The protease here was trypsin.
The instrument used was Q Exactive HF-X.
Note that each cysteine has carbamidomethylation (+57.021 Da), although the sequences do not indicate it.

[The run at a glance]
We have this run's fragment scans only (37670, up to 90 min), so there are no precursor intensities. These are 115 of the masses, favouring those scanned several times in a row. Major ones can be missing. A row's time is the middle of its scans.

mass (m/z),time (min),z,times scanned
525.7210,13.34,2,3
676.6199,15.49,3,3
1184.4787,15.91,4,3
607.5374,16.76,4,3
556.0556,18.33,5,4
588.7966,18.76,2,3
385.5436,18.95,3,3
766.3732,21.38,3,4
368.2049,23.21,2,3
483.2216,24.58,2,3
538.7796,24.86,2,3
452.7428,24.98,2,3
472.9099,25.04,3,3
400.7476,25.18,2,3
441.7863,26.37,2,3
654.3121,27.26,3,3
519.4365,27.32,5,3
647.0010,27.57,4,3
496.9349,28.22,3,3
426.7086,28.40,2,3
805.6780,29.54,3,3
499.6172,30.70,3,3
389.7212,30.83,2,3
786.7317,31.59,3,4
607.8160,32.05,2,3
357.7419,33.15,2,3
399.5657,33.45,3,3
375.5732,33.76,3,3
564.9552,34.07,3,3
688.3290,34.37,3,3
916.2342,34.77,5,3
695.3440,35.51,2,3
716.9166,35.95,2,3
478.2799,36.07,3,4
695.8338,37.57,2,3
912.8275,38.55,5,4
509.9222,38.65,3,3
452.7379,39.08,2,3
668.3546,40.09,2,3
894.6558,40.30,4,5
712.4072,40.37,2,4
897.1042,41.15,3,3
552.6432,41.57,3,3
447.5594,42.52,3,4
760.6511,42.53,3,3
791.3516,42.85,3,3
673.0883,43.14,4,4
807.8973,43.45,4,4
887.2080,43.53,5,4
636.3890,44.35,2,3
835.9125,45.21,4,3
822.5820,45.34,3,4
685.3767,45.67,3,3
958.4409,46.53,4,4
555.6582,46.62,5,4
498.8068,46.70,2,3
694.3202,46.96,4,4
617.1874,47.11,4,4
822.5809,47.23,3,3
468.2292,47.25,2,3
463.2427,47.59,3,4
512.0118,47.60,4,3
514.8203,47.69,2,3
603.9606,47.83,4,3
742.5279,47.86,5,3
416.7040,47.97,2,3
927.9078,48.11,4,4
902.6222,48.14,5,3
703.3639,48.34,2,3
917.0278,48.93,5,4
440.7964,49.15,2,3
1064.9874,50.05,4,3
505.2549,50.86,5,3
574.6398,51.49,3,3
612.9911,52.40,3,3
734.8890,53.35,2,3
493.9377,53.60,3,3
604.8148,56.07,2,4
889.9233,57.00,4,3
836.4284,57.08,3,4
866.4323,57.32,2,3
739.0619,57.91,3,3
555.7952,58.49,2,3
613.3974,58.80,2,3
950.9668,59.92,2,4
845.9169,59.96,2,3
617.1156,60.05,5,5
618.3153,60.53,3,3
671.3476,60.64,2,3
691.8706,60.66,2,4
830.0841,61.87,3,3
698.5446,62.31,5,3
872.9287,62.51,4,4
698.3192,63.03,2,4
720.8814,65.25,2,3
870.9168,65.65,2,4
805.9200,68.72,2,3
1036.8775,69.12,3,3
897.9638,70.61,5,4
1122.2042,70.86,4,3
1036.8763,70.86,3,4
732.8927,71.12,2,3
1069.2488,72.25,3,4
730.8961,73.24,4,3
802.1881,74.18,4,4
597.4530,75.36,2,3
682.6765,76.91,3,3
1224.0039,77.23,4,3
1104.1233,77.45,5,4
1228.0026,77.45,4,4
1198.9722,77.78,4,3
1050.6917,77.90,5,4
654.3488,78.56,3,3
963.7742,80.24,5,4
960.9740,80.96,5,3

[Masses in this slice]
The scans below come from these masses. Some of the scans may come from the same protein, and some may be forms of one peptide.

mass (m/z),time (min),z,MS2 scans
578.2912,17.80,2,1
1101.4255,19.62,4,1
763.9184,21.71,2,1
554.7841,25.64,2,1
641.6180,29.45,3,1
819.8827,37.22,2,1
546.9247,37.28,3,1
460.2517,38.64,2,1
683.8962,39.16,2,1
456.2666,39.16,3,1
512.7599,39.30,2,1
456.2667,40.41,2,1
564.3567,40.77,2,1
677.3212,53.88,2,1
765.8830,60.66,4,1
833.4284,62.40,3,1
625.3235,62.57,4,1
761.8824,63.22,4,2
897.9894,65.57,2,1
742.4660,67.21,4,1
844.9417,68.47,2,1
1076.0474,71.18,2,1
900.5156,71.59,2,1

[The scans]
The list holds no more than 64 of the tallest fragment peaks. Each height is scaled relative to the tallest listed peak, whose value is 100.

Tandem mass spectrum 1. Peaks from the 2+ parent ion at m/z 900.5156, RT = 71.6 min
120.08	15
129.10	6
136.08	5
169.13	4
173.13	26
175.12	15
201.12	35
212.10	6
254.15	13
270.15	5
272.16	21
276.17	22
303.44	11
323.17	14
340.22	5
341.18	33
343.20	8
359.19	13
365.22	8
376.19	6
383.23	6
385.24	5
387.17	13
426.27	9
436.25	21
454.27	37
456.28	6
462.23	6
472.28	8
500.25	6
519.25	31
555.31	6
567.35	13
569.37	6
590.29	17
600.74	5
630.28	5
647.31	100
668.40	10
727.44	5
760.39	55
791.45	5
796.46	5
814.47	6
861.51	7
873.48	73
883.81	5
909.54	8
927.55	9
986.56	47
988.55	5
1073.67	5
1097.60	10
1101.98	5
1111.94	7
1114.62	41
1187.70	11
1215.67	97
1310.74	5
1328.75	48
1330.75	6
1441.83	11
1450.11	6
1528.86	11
Peak labels: 173.13 = a2; 175.12 = y1; 201.12 = b2; 254.15 = b3-H2O; 272.16 = b3; 276.17 = y2; 341.18 = b4-H2O; 343.20 = internal-LTQ; 359.19 = b4; 385.24 = internal-IASL; 454.27 = b5-H2O; 456.28 = internal-LLTQ; 462.23 = y4; 472.28 = b5; 519.25 = y5; 567.35 = b6-H2O; 590.29 = y6; 647.31 = y7; 668.40 = b7-H2O; 760.39 = y8; 791.45 = y16-H2O 2+; 796.46 = b8-H2O; 814.47 = b8; 873.48 = y9; 909.54 = b9-H2O; 927.55 = b9; 986.56 = y10; 1097.60 = y11-NH3; 1114.62 = y11; 1215.67 = y12; 1310.74 = y13-H2O; 1328.75 = y13; 1441.83 = y14; 1528.86 = y15
Best hit: SIASLLTQILLGAGGETR, probability 0.99

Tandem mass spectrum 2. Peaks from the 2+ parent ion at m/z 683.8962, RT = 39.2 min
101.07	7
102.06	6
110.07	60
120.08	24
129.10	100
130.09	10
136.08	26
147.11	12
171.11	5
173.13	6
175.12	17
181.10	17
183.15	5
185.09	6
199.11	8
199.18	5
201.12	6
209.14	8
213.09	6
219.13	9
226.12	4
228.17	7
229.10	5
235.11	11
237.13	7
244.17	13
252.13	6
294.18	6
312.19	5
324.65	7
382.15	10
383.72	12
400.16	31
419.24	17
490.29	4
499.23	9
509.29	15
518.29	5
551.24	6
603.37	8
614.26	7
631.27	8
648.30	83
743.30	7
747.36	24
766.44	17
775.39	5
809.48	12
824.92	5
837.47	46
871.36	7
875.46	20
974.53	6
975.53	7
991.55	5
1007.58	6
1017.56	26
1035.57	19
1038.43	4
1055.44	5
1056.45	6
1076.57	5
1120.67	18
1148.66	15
Peak labels: 110.07 = Imm-H; 136.08 = Imm-Y; 201.12 = y2-H2O; 219.13 = y2; 294.18 = internal-PTI-H2O; 312.19 = internal-PTI; 383.72 = b6 2+; 419.24 = b7 2+; 490.29 = b4; 509.29 = b9-H2O 2+; 518.29 = b9 2+; 603.37 = b5; 766.44 = b6; 809.48 = a7; 837.47 = b7; 1007.58 = a9; 1017.56 = b9-H2O; 1035.57 = b9; 1120.67 = a10; 1148.66 = b10
Best hit: RHPVLYAPTILS, probability 0.99

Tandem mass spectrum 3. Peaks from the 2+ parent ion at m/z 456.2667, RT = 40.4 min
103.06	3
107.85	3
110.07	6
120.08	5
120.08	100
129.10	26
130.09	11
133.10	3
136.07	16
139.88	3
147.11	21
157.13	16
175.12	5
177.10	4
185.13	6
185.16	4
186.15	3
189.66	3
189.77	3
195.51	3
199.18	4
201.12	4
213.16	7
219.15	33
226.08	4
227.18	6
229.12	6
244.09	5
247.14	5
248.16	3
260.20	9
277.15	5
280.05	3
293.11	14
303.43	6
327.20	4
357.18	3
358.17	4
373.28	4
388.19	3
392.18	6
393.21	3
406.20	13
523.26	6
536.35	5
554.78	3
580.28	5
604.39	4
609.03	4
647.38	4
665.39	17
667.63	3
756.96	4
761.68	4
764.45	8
Peak labels: 120.08 = Imm-F; 129.10 = y1-H2O; 130.09 = y1-NH3; 136.07 = Imm-Y; 147.11 = y1; 199.18 = internal-LI-CO; 201.12 = internal-VE-CO; 219.15 = a2; 227.18 = internal-LI; 229.12 = internal-VE; 247.14 = b2; 260.20 = y2; 277.15 = internal-YL; 293.11 = internal-EY; 358.17 = b3-H2O; 373.28 = y3; 388.19 = internal-EYL-H2O; 392.18 = internal-VEY; 406.20 = internal-EYL; 536.35 = y4; 647.38 = y5-H2O; 665.39 = y5; 764.45 = y6
Best hit: FVEYLIK, probability 0.99

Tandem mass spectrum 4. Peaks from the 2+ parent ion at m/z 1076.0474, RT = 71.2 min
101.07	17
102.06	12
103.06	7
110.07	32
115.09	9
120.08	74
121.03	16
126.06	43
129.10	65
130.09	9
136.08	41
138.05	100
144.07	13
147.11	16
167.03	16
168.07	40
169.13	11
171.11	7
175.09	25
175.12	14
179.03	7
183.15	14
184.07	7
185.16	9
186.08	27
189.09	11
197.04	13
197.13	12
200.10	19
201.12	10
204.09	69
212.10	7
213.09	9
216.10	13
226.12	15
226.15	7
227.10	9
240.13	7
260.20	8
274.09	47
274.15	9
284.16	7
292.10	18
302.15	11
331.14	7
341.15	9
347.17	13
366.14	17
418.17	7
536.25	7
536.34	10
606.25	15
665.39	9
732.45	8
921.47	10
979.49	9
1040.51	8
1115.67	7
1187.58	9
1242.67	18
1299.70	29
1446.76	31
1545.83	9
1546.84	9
Compared with scan 3, the neutral mass is about 1239.56 Da heavier. Shared peaks include scan 3's y1, y2, y4 and y5.
Peak labels: 101.07 = Imm-Q; 102.06 = Imm-E; 120.08 = Imm-F; 129.10 = y1-H2O; 130.09 = y1-NH3; 136.08 = Imm-Y; 147.11 = y1; 189.09 = b2; 226.12 = internal-GPA; 260.20 = y2; 302.15 = internal-FGP; 418.17 = internal-SQW[+15.9949]; 536.34 = y4; 606.25 = b5; 665.39 = y5; 1242.67 = y10; 1299.70 = y11; 1446.76 = y12; 1545.83 = y13; 1546.84 = y13 iso1
Best hit: TSSQW[+15.9949]VFGPAYFVEYLIK, probability 0.70; or other, probability 0.30

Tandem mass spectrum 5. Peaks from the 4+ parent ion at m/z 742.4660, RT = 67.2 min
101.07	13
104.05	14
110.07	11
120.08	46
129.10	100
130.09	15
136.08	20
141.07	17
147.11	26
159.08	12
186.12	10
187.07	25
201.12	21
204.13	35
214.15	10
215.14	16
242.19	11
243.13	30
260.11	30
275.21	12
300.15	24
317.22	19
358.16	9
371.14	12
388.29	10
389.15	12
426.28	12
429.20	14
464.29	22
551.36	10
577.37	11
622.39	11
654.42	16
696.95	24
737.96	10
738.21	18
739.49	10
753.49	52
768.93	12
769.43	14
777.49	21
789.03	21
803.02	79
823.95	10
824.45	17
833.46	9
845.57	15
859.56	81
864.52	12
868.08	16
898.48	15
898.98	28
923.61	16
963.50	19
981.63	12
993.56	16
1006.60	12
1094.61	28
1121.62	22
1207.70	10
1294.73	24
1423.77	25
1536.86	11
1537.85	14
Peak labels: 101.07 = Imm-Q; 120.08 = Imm-F; 129.10 = y1-H2O; 130.09 = y1-NH3; 147.11 = y1; 186.12 = y2-H2O; 201.12 = internal-SI; 204.13 = y2; 242.19 = internal-LK; 317.22 = y3; 426.28 = b7 2+; 464.29 = y4; 577.37 = y5; 654.42 = b17 3+; 696.95 = b12 2+; 737.96 = p-H2O 4+; 738.21 = p-NH3 4+; 753.49 = b13 2+; 777.49 = y7; 803.02 = b14 2+; 859.56 = b15 2+; 923.61 = b16 2+; 1006.60 = y9; 1121.62 = y10
Best hit: IIVRVNRPFLIAIVLKDTQSIIFLGK, probability 0.99

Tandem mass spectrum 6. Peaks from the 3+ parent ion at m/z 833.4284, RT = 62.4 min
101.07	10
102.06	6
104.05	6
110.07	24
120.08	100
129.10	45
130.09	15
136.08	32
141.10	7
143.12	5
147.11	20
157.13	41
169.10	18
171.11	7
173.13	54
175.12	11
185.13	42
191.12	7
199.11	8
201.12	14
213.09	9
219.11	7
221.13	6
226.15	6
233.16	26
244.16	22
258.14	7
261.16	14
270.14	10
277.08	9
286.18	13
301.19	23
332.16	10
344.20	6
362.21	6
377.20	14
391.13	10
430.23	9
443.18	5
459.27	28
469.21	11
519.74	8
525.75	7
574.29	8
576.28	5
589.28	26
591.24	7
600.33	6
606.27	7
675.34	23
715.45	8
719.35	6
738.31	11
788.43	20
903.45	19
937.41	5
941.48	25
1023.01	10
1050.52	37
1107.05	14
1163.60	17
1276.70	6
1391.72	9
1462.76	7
Peak labels: 110.07 = Imm-H; 120.08 = Imm-F; 136.08 = Imm-Y; 141.10 = internal-PA-CO; 157.13 = a2; 169.10 = internal-PA; 171.11 = internal-TP-CO; 175.12 = y1; 185.13 = b2; 199.11 = internal-TP; 233.16 = internal-IF-CO; 261.16 = internal-IF; 270.14 = internal-TPA; 286.18 = b3; 332.16 = internal-PAY; 459.27 = y4; 574.29 = y5; 606.27 = internal-PANHAD; 675.34 = y6; 788.43 = y7; 903.45 = y8; 941.48 = y17 2+; 1023.01 = y18 2+; 1050.52 = y9; 1107.05 = y20 2+; 1163.60 = y10; 1276.70 = y11; 1391.72 = y12; 1462.76 = y13
Best hit: AITPAYPANHADIIFDITDGNLR, probability 0.99

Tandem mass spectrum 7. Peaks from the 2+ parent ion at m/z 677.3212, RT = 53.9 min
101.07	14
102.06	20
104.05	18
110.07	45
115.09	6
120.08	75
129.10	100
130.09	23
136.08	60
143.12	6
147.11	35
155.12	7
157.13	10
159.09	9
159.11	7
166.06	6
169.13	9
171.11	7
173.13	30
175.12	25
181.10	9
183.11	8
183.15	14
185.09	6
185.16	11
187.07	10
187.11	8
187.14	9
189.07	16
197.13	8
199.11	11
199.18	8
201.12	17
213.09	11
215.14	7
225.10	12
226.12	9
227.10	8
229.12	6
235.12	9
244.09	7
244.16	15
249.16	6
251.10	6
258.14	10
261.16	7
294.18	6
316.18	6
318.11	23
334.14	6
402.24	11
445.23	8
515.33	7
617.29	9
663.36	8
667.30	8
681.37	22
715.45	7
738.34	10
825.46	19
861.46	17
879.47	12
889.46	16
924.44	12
Peak labels: 101.07 = Imm-Q; 102.06 = Imm-E; 104.05 = Imm-M; 120.08 = Imm-F; 129.10 = y1-H2O; 130.09 = y1-NH3; 147.11 = y1; 159.09 = Imm-W; 189.07 = b2; 318.11 = b3; 334.14 = internal-GEF; 445.23 = y7 2+; 825.46 = y7-CH4SO; 889.46 = y7
Best hit: MGEFPWQM[+15.9949]AIK, probability 0.90

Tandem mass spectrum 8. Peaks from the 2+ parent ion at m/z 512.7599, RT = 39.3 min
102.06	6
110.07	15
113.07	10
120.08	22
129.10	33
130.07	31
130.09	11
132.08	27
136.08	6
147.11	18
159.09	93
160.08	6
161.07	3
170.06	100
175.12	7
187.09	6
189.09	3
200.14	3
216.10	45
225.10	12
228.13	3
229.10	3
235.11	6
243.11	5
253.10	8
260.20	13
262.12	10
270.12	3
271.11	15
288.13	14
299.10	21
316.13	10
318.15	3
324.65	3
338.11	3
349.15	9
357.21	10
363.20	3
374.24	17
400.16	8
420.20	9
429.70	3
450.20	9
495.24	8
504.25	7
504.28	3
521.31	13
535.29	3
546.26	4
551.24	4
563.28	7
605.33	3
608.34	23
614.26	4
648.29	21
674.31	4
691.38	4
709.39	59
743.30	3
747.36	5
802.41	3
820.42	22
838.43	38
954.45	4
Peak labels: 102.06 = Imm-E; 120.08 = Imm-F; 129.10 = y1-H2O; 130.09 = y1-NH3; 147.11 = y1; 159.09 = Imm-W; 189.09 = internal-TS; 200.14 = internal-NL-CO; 228.13 = internal-NL; 235.11 = internal-SF; 260.20 = y2; 262.12 = internal-FN; 288.13 = a2; 316.13 = b2; 349.15 = internal-SFN; 357.21 = y3-NH3; 374.24 = y3; 450.20 = internal-TSFN; 504.25 = p-NH3 2+; 504.28 = y4-NH3; 521.31 = y4; 608.34 = y5; 691.38 = y6-H2O; 709.39 = y6; 820.42 = y7-H2O; 838.43 = y7
Best hit: WETSFNLK, probability 0.99
Probable co-eluting peptide: DFHVDEQTTVKVPMMNR/4 at m/z 512.50, with 175.12 = y1; 400.16 = b3; 420.20 = y3; 551.24 = y4; 614.26 = b5; 648.29 = y5; 743.30 = b6; 747.36 = y6

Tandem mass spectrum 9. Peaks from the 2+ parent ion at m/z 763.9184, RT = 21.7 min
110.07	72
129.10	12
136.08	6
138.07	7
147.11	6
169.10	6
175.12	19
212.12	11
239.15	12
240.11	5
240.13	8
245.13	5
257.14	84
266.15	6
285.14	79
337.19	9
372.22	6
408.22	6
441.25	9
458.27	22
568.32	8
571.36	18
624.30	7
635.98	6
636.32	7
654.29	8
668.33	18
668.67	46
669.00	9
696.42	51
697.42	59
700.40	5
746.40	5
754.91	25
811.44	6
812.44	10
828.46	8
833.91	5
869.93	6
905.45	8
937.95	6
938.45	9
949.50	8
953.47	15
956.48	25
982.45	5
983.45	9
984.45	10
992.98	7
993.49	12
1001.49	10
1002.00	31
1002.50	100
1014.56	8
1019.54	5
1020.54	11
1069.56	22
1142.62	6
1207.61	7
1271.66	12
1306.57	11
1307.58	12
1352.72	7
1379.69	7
Peak labels: 175.12 = y1; 239.15 = b2-NH3; 245.13 = y2-NH3; 441.25 = y4-NH3; 458.27 = y4; 571.36 = y5; 700.40 = y6; 754.91 = p-H2O 2+; 828.46 = y7; 956.48 = b8; 1014.56 = y9; 1069.56 = b9; 1142.62 = y10; 1271.66 = y11; 1352.72 = b12
Best hit: VREQSVQEIPVSR, probability 0.99
Probable co-eluting peptide: HFPPAAATDTAADAHDPARPGAK/3 at m/z 762.37, with 147.11 = y1; 285.14 = b2; 372.22 = y4; 696.42 = y7; 811.44 = y8; 1019.54 = y10

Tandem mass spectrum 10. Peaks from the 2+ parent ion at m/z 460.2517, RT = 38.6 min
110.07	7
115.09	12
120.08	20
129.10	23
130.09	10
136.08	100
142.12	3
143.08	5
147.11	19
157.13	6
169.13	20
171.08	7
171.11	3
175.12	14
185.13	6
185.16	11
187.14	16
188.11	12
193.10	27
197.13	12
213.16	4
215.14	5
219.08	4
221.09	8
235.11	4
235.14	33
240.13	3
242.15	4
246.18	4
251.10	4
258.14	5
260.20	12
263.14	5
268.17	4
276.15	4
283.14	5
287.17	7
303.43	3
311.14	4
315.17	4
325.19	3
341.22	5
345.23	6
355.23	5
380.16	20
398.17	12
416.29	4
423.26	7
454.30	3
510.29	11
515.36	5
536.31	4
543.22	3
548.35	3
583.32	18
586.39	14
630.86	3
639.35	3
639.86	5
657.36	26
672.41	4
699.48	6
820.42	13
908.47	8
Peak labels: 120.08 = Imm-F; 129.10 = y1-H2O; 130.09 = y1-NH3; 136.08 = Imm-Y; 147.11 = y1; 235.11 = internal-FS; 235.14 = a2; 251.10 = internal-SY; 260.20 = y2; 263.14 = b2; 283.14 = internal-YF-CO; 311.14 = internal-YF; 380.16 = internal-YFS-H2O; 398.17 = internal-YFS; 423.26 = y3; 510.29 = y4; 639.35 = y5-H2O; 657.36 = y5; 820.42 = y6
Best hit: VYFSYLK, probability 0.99
Probable co-eluting peptide: GYLAVAVVK/2 at m/z 460.28, with 221.09 = b2; 246.18 = y2; 416.29 = y4; 515.36 = y5; 586.39 = y6; 699.48 = y7

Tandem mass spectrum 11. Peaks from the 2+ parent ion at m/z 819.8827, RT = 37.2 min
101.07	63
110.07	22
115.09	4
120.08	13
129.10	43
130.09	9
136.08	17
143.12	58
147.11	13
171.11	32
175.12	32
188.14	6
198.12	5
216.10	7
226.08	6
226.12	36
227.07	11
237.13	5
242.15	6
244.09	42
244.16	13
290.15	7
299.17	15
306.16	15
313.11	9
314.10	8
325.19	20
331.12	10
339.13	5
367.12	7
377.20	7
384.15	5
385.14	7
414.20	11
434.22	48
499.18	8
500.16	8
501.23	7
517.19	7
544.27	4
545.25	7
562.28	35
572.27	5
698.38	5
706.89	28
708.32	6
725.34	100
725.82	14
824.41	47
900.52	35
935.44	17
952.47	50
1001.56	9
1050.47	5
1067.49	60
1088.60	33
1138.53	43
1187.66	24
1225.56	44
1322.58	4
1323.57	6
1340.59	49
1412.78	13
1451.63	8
Peak labels: 101.07 = Imm-Q; 136.08 = Imm-Y; 143.12 = a2; 171.11 = b2; 175.12 = y1; 216.10 = internal-QD-CO; 242.15 = internal-LQ; 244.09 = internal-QD; 299.17 = b3; 306.16 = y2; 313.11 = internal-QDS-H2O; 331.12 = internal-QDS; 377.20 = y3; 414.20 = b4; 434.22 = y4; 501.23 = b5; 544.27 = a6; 545.25 = y5-NH3; 562.28 = y5; 572.27 = b6; 708.32 = y6-NH3; 725.34 = y6; 725.82 = y13-H2O 2+; 824.41 = y7; 935.44 = y8-NH3; 952.47 = y8; 1050.47 = y9-NH3; 1067.49 = y9; 1138.53 = y10; 1225.56 = y11; 1322.58 = y12-H2O; 1323.57 = y12-NH3; 1340.59 = y12; 1451.63 = y13-NH3
Best hit: GLQDSADQVYQGAMR, probability 0.99
Probable co-eluting peptide: KVPQVSTPTLVEVSR/2 at m/z 820.47, with 900.52 = y8; 1001.56 = y9; 1088.60 = y10; 1187.66 = y11; 1412.78 = y13

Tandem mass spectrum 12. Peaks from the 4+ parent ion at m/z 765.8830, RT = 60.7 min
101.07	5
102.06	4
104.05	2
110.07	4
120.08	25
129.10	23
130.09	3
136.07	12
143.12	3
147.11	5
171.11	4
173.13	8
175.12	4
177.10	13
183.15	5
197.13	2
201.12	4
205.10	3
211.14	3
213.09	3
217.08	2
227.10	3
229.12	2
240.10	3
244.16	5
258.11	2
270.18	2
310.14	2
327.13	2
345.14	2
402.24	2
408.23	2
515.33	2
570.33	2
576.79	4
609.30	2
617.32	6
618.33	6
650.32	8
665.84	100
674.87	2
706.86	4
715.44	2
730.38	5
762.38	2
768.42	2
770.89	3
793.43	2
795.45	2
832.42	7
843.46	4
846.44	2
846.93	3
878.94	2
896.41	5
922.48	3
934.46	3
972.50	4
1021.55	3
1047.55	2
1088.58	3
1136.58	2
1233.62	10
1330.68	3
Peak labels: 101.07 = Imm-Q; 102.06 = Imm-E; 104.05 = Imm-M; 120.08 = Imm-F; 129.10 = y1-H2O; 130.09 = y1-NH3; 147.11 = y1; 177.10 = a2; 205.10 = b2; 327.13 = internal-EQS-H2O; 345.14 = internal-EQS; 576.79 = y11 2+; 618.33 = y12-CH4SO 2+; 650.32 = y12 2+; 674.87 = y13-CH4SO 2+; 706.86 = y13 2+; 762.38 = y14-NH3 2+; 770.89 = y14 2+; 832.42 = y8-CH4SO; 846.93 = y16-CH4SO 2+; 878.94 = y16 2+; 896.41 = y8; 934.46 = b8; 1047.55 = b9; 1088.58 = y11-CH4SO
Best hit: GFPIKEDFLEQSEQLFGAKPM[+15.9949]SLTGM[+15.9949]K, probability 0.90

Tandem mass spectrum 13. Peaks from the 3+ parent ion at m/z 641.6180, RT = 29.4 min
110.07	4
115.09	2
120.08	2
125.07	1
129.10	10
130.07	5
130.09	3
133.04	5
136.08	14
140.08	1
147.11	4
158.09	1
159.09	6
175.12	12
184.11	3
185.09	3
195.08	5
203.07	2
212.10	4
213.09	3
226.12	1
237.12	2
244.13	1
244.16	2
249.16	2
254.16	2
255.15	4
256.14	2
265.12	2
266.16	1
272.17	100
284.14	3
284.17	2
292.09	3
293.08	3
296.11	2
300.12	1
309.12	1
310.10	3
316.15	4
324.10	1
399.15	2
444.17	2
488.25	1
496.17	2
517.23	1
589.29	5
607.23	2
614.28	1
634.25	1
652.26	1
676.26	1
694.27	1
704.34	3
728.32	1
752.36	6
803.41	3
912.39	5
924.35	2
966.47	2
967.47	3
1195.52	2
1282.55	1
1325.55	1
Peak labels: 133.04 = Imm-C(cam); 136.08 = Imm-Y; 158.09 = y1-NH3; 159.09 = Imm-W; 175.12 = y1; 184.11 = a2; 185.09 = internal-SP; 195.08 = b2-NH3; 212.10 = b2; 213.09 = internal-PD; 237.12 = internal-YT-CO; 244.13 = internal-DK; 254.16 = y2-H2O; 255.15 = y2-NH3; 256.14 = internal-PW-CO; 265.12 = internal-YT; 272.17 = y2; 284.14 = internal-PW; 296.11 = internal-CY-CO; 309.12 = b3-H2O; 310.10 = b3-NH3; 324.10 = internal-CY; 399.15 = internal-PDAD; 444.17 = internal-PWC; 488.25 = y4; 496.17 = b5-NH3; 589.29 = y5; 607.23 = internal-PWCY; 614.28 = internal-PDADKS; 728.32 = b7; 752.36 = y6; 912.39 = y7; 1195.52 = y9; 1282.55 = y10
Best hit: NPDADKSPWCYTTDPR, probability 0.99
Probable co-eluting peptide: SDLYVSDAFHK/2 at m/z 641.31, with 147.11 = y1; 203.07 = b2; 284.17 = y2; 316.15 = b3; 704.34 = y6; 803.41 = y7; 966.47 = y8

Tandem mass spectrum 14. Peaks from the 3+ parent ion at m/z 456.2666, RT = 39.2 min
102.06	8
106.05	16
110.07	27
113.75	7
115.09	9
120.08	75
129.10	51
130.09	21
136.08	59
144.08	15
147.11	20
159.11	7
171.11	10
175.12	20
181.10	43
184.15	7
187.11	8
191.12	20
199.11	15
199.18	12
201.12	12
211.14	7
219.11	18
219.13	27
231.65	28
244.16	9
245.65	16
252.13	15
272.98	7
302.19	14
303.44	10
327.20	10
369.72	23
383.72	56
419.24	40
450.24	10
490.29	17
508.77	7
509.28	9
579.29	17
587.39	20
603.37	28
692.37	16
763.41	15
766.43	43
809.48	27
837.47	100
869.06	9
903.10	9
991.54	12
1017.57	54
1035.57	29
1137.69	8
The same neutral mass as scan 2, at another charge and at about the same time. Recurring here: that scan's b4, b5, b6, b6 2+, b7, b7 2+, b9 and y2.
Peak labels: 106.05 = y1; 110.07 = Imm-H; 136.08 = Imm-Y; 171.11 = internal-PT-CO; 181.10 = internal-PT-H2O; 187.11 = b3-H2O 2+; 199.11 = internal-PT; 201.12 = y2-H2O; 219.13 = y2; 245.65 = b4 2+; 302.19 = b5 2+; 383.72 = b6 2+; 419.24 = b7 2+; 490.29 = b4; 509.28 = b9-H2O 2+; 603.37 = b5; 766.43 = b6; 809.48 = a7; 837.47 = b7; 1017.57 = b9-H2O; 1035.57 = b9
Best hit: RHPVLYAPTILS, probability 0.99

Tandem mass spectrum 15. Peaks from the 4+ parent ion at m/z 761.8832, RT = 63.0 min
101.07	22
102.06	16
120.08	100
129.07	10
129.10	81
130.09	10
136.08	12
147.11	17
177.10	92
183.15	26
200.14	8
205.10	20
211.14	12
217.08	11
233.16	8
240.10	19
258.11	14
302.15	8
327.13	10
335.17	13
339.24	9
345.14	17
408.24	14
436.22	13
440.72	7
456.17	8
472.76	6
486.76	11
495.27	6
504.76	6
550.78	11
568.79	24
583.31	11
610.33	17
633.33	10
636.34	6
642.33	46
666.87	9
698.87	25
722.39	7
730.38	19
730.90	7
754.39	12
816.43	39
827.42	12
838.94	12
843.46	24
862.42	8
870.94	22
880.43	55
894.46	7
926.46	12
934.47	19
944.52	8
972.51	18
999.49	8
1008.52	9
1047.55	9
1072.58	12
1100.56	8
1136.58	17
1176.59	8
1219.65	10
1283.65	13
Against scan 12, the neutral mass is about 16.00 Da lighter. Shared peaks include that scan's b2, b8, b9 and y1. Shifted by that mass, divided by the ion's charge: that scan's y8 to 880.43, y11 2+ to 568.79, y12 2+ to 642.33, y13 2+ to 698.87, y16 2+ to 870.94.
Peak labels: 101.07 = Imm-Q; 102.06 = Imm-E; 120.08 = Imm-F; 129.07 = internal-GA; 129.10 = y1-H2O; 130.09 = y1-NH3; 147.11 = y1; 177.10 = a2; 183.15 = internal-PI-CO; 200.14 = internal-AK; 205.10 = b2; 211.14 = internal-PI; 217.08 = internal-SE; 240.10 = internal-EQ-H2O; 258.11 = internal-EQ; 302.15 = b3; 327.13 = internal-EQS-H2O; 335.17 = y3; 339.24 = internal-PIK; 345.14 = internal-EQS; 436.22 = y4; 440.72 = y8 2+; 504.76 = y9 2+; 568.79 = y11 2+; 583.31 = internal-PIKED; 610.33 = y12-CH4SO 2+; 633.33 = y12-H2O 2+; 636.34 = y6; 642.33 = y12 2+; 666.87 = y13-CH4SO 2+; 698.87 = y13 2+; 730.38 = internal-PIKEDF; 754.39 = y14-NH3 2+; 816.43 = y8-CH4SO; 827.42 = y15 2+; 838.94 = y16-CH4SO 2+; 862.42 = y8-H2O; 870.94 = y16 2+; 880.43 = y8; 926.46 = y17-NH3 2+; 934.47 = b8; 944.52 = y9-CH4SO; 999.49 = y18 2+; 1008.52 = y9; 1047.55 = b9; 1072.58 = y11-CH4SO; 1136.58 = y11; 1176.59 = b10; 1219.65 = y12-CH4SO; 1283.65 = y12
Best hit: GFPIKEDFLEQSEQLFGAKPM[+15.9949]SLTGMK, probability 0.99

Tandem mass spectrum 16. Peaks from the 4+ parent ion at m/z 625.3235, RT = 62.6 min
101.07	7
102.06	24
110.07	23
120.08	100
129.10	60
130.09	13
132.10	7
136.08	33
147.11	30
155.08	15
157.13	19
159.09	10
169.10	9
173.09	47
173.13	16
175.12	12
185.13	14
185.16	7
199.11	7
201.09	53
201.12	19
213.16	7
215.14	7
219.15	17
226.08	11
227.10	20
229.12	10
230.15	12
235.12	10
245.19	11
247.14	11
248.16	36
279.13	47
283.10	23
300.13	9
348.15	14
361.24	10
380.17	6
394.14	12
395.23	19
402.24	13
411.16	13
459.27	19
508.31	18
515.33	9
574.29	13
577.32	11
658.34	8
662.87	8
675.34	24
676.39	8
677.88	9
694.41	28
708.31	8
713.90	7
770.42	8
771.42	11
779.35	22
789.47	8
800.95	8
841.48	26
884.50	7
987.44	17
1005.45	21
The same neutral mass as scan 6, in a different charge state and at about the same time. Recurring here: scan 6's b2, y1, y4, y5 and y6.
Peak labels: 110.07 = Imm-H; 120.08 = Imm-F; 136.08 = Imm-Y; 157.13 = a2; 175.12 = y1; 185.13 = b2; 279.13 = y5-NH3 2+; 402.24 = y3; 459.27 = y4; 574.29 = y5; 675.34 = y6; 770.42 = y7-H2O
Best hit: AITPAYPANHADIIFDITDGNLR, probability 0.90

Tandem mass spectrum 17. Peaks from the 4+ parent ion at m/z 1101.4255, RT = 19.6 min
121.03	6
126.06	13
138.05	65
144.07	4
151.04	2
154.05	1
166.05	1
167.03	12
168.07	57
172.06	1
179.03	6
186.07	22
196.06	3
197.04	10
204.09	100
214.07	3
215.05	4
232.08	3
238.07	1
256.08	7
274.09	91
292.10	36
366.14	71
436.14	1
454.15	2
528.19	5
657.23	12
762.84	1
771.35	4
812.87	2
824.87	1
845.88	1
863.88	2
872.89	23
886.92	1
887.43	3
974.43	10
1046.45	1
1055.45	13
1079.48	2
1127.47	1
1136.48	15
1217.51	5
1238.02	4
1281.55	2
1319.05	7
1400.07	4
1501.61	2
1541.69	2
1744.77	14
Peak labels: none
Best hit: none found

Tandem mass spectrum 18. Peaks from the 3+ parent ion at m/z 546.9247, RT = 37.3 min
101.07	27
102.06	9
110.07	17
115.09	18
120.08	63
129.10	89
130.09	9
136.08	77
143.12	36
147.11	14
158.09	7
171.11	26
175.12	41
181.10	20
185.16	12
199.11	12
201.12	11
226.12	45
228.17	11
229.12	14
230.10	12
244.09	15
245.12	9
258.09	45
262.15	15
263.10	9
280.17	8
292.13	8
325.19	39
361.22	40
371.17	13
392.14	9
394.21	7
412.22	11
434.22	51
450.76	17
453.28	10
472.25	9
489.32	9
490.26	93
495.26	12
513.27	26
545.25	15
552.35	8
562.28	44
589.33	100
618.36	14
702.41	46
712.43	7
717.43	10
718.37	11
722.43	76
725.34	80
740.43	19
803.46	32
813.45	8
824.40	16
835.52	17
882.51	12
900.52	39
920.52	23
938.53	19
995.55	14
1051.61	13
The same neutral mass as scan 11, in a different charge state and at about the same time. Shared peaks include that scan's b2, y1, y4, y5, y6 and y7.
Peak labels: 101.07 = Imm-Q; 136.08 = Imm-Y; 143.12 = a2; 158.09 = y1-NH3; 171.11 = b2; 175.12 = y1; 434.22 = y4; 545.25 = y5-NH3; 562.28 = y5; 725.34 = y6; 824.40 = y7
Best hit: GLQDSADQVYQGAMR, probability 0.90
Probable co-eluting peptide: KVPQVSTPTLVEVSR/3 at m/z 547.32, with 228.17 = b2; 262.15 = y2; 361.22 = y3; 453.28 = b4; 490.26 = y4; 552.35 = b5; 589.33 = y5; 702.41 = y6; 740.43 = b7; 803.46 = y7; 900.52 = y8; 938.53 = b9; 1051.61 = b10

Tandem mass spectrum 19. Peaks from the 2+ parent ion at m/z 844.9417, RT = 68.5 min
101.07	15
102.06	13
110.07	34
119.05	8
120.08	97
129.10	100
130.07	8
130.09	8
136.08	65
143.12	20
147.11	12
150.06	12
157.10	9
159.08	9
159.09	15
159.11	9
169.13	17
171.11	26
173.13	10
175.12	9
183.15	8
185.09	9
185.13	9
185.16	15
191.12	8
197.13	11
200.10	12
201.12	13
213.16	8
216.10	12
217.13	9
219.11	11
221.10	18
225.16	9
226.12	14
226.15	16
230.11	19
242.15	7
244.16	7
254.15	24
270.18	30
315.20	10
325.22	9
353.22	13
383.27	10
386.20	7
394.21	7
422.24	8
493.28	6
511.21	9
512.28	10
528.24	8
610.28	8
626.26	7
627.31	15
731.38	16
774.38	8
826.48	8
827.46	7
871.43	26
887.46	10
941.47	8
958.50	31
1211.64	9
Peak labels: 120.08 = Imm-F; 129.10 = a2; 150.06 = y1; 157.10 = b2; 200.10 = internal-GAA; 221.10 = y2; 230.11 = internal-SAA; 254.15 = internal-PVG; 353.22 = internal-PVGV; 511.21 = b6-NH3; 528.24 = b6; 610.28 = b7-NH3; 627.31 = b7; 731.38 = y8; 774.38 = b8; 887.46 = b9; 941.47 = b10-NH3; 958.50 = b10; 1211.64 = b13
Best hit: VGAADNVFLAPVGVSAAM, probability 0.99

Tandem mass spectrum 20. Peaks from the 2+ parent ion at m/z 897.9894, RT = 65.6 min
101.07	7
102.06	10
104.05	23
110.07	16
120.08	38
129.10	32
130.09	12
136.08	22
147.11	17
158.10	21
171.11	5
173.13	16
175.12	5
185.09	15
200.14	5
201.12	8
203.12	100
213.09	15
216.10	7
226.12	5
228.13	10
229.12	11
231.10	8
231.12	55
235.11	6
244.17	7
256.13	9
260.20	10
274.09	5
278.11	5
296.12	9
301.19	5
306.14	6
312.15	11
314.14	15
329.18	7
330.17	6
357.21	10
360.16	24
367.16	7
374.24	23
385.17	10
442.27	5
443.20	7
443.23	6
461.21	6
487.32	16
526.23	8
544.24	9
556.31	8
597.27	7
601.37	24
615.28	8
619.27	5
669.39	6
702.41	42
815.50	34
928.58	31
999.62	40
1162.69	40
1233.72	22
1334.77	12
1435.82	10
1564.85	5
Peak labels: 102.06 = Imm-E; 104.05 = Imm-M; 129.10 = y1-H2O; 130.09 = y1-NH3; 136.08 = Imm-Y; 147.11 = y1; 200.14 = internal-NL-CO; 201.12 = internal-VE-CO; 203.12 = a2; 213.09 = internal-ET-H2O; 216.10 = internal-TN; 228.13 = internal-NL; 229.12 = internal-VE; 231.10 = internal-ET; 231.12 = b2; 235.11 = internal-AY; 260.20 = y2; 306.14 = internal-AYA; 312.15 = internal-VET-H2O; 329.18 = internal-LTN; 330.17 = internal-VET; 357.21 = y3-NH3; 360.16 = b3; 374.24 = y3; 442.27 = internal-LLTN; 443.20 = b4-H2O; 443.23 = internal-TNLN; 461.21 = b4; 487.32 = y4; 544.24 = b5-H2O; 601.37 = y5; 615.28 = b6-H2O; 702.41 = y6; 815.50 = y7; 928.58 = y8; 999.62 = y9; 1162.69 = y10; 1233.72 = y11; 1334.77 = y12; 1435.82 = y13; 1564.85 = y14
Best hit: MVETTAYALLTNLNLK, probability 0.99

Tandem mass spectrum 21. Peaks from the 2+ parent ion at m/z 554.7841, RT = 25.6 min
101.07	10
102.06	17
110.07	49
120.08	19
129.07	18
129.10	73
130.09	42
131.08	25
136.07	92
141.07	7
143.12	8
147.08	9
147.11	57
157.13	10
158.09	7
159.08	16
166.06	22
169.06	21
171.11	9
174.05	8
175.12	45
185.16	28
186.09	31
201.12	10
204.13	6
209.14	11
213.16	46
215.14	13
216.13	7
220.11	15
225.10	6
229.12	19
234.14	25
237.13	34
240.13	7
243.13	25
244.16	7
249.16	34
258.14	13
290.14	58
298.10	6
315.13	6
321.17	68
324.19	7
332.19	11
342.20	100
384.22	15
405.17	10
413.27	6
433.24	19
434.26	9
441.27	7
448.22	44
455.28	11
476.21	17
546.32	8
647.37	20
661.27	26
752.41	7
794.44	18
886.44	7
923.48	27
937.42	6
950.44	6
Peak labels: 101.07 = Imm-Q; 102.06 = Imm-E; 120.08 = Imm-F; 129.10 = y1-H2O; 130.09 = y1-NH3; 147.11 = y1; 158.09 = a2; 169.06 = b2-NH3; 186.09 = b2; 258.14 = y2-NH3; 298.10 = b3-NH3; 315.13 = b3; 324.19 = y6 2+; 332.19 = y3; 433.24 = y4; 546.32 = y5; 647.37 = y6; 794.44 = y7; 923.48 = y8
Best hit: GQEFTITGQK, probability 0.99

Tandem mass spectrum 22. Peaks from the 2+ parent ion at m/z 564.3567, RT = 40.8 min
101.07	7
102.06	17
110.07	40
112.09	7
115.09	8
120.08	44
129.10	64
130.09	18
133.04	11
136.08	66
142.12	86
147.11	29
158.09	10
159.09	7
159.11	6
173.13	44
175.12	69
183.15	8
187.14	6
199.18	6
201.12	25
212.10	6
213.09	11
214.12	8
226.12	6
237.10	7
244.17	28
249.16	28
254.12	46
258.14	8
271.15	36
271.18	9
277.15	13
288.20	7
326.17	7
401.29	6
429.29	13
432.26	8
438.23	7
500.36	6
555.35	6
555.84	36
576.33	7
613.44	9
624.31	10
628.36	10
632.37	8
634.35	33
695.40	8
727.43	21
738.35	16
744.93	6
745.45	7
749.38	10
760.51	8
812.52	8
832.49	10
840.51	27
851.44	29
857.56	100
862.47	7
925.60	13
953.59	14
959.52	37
Peak labels: 112.09 = Imm-R-NH3; 120.08 = Imm-F; 158.09 = y1-NH3; 175.12 = y1; 254.12 = b2-NH3; 271.15 = b2; 271.18 = y2-NH3; 288.20 = y2; 401.29 = y3; 429.29 = y7 2+; 500.36 = y4; 555.35 = p-H2O 2+; 555.84 = p-NH3 2+; 613.44 = y5; 628.36 = b5; 727.43 = b6; 760.51 = y6; 840.51 = b7; 857.56 = y7; 925.60 = a8; 953.59 = b8
Best hit: NRPFLVLIR, probability 0.99

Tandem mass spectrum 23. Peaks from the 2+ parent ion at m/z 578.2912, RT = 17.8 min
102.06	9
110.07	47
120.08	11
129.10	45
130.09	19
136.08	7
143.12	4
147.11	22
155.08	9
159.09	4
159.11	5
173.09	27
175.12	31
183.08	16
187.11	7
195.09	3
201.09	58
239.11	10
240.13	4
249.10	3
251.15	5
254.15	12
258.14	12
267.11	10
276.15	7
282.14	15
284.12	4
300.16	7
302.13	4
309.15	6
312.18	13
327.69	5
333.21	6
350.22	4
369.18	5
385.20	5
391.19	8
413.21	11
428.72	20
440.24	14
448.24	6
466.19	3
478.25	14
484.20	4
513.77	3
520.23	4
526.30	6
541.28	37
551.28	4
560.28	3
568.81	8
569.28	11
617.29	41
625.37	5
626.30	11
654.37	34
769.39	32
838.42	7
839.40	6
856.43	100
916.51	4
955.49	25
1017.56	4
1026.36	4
Peak labels: 102.06 = a1; 110.07 = Imm-H; 159.11 = internal-VS-CO; 173.09 = a2; 175.12 = y1; 183.08 = b2-H2O; 187.11 = internal-VS; 201.09 = b2; 240.13 = internal-AVS-H2O; 258.14 = internal-AVS; 282.14 = b3-H2O; 284.12 = internal-VSD-H2O; 300.16 = b3; 302.13 = internal-VSD; 312.18 = y2; 327.69 = y5 2+; 369.18 = b4-H2O; 385.20 = y6 2+; 428.72 = y7 2+; 440.24 = y3; 478.25 = y8 2+; 484.20 = b5-H2O; 513.77 = y9 2+; 541.28 = y4; 654.37 = y5; 769.39 = y6; 838.42 = y7-H2O; 839.40 = y7-NH3; 856.43 = y7; 955.49 = y8
Best hit: EAVSDLTQHR, probability 0.99
Probable co-eluting peptide: HTLNQIDSVK/2 at m/z 577.81, with 147.11 = y1; 239.11 = b2; 333.21 = y3; 448.24 = y4; 916.51 = y8; 1017.56 = y9

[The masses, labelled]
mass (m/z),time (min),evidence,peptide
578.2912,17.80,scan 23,EAVSDLTQHR
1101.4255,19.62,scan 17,unassigned
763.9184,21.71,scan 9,VREQSVQEIPVSR
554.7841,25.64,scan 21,GQEFTITGQK
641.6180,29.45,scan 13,NPDADKSPWCYTTDPR
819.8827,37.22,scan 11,GLQDSADQVYQGAMR
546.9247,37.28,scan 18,GLQDSADQVYQGAMR
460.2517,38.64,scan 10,VYFSYLK
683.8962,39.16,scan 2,RHPVLYAPTILS
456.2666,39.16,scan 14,RHPVLYAPTILS
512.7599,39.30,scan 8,WETSFNLK
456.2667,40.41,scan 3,FVEYLIK
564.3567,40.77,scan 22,NRPFLVLIR
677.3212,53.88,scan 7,MGEFPWQM[+15.9949]AIK
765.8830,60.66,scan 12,GFPIKEDFLEQSEQLFGAKPM[+15.9949]SLTGM[+15.9949]K
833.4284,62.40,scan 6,AITPAYPANHADIIFDITDGNLR
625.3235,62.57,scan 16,AITPAYPANHADIIFDITDGNLR
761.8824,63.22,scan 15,GFPIKEDFLEQSEQLFGAKPM[+15.9949]SLTGMK
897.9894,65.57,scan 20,MVETTAYALLTNLNLK
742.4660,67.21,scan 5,IIVRVNRPFLIAIVLKDTQSIIFLGK
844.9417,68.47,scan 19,VGAADNVFLAPVGVSAAM
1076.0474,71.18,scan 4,TSSQW[+15.9949]VFGPAYFVEYLIK (uncertain)
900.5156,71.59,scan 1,SIASLLTQILLGAGGETR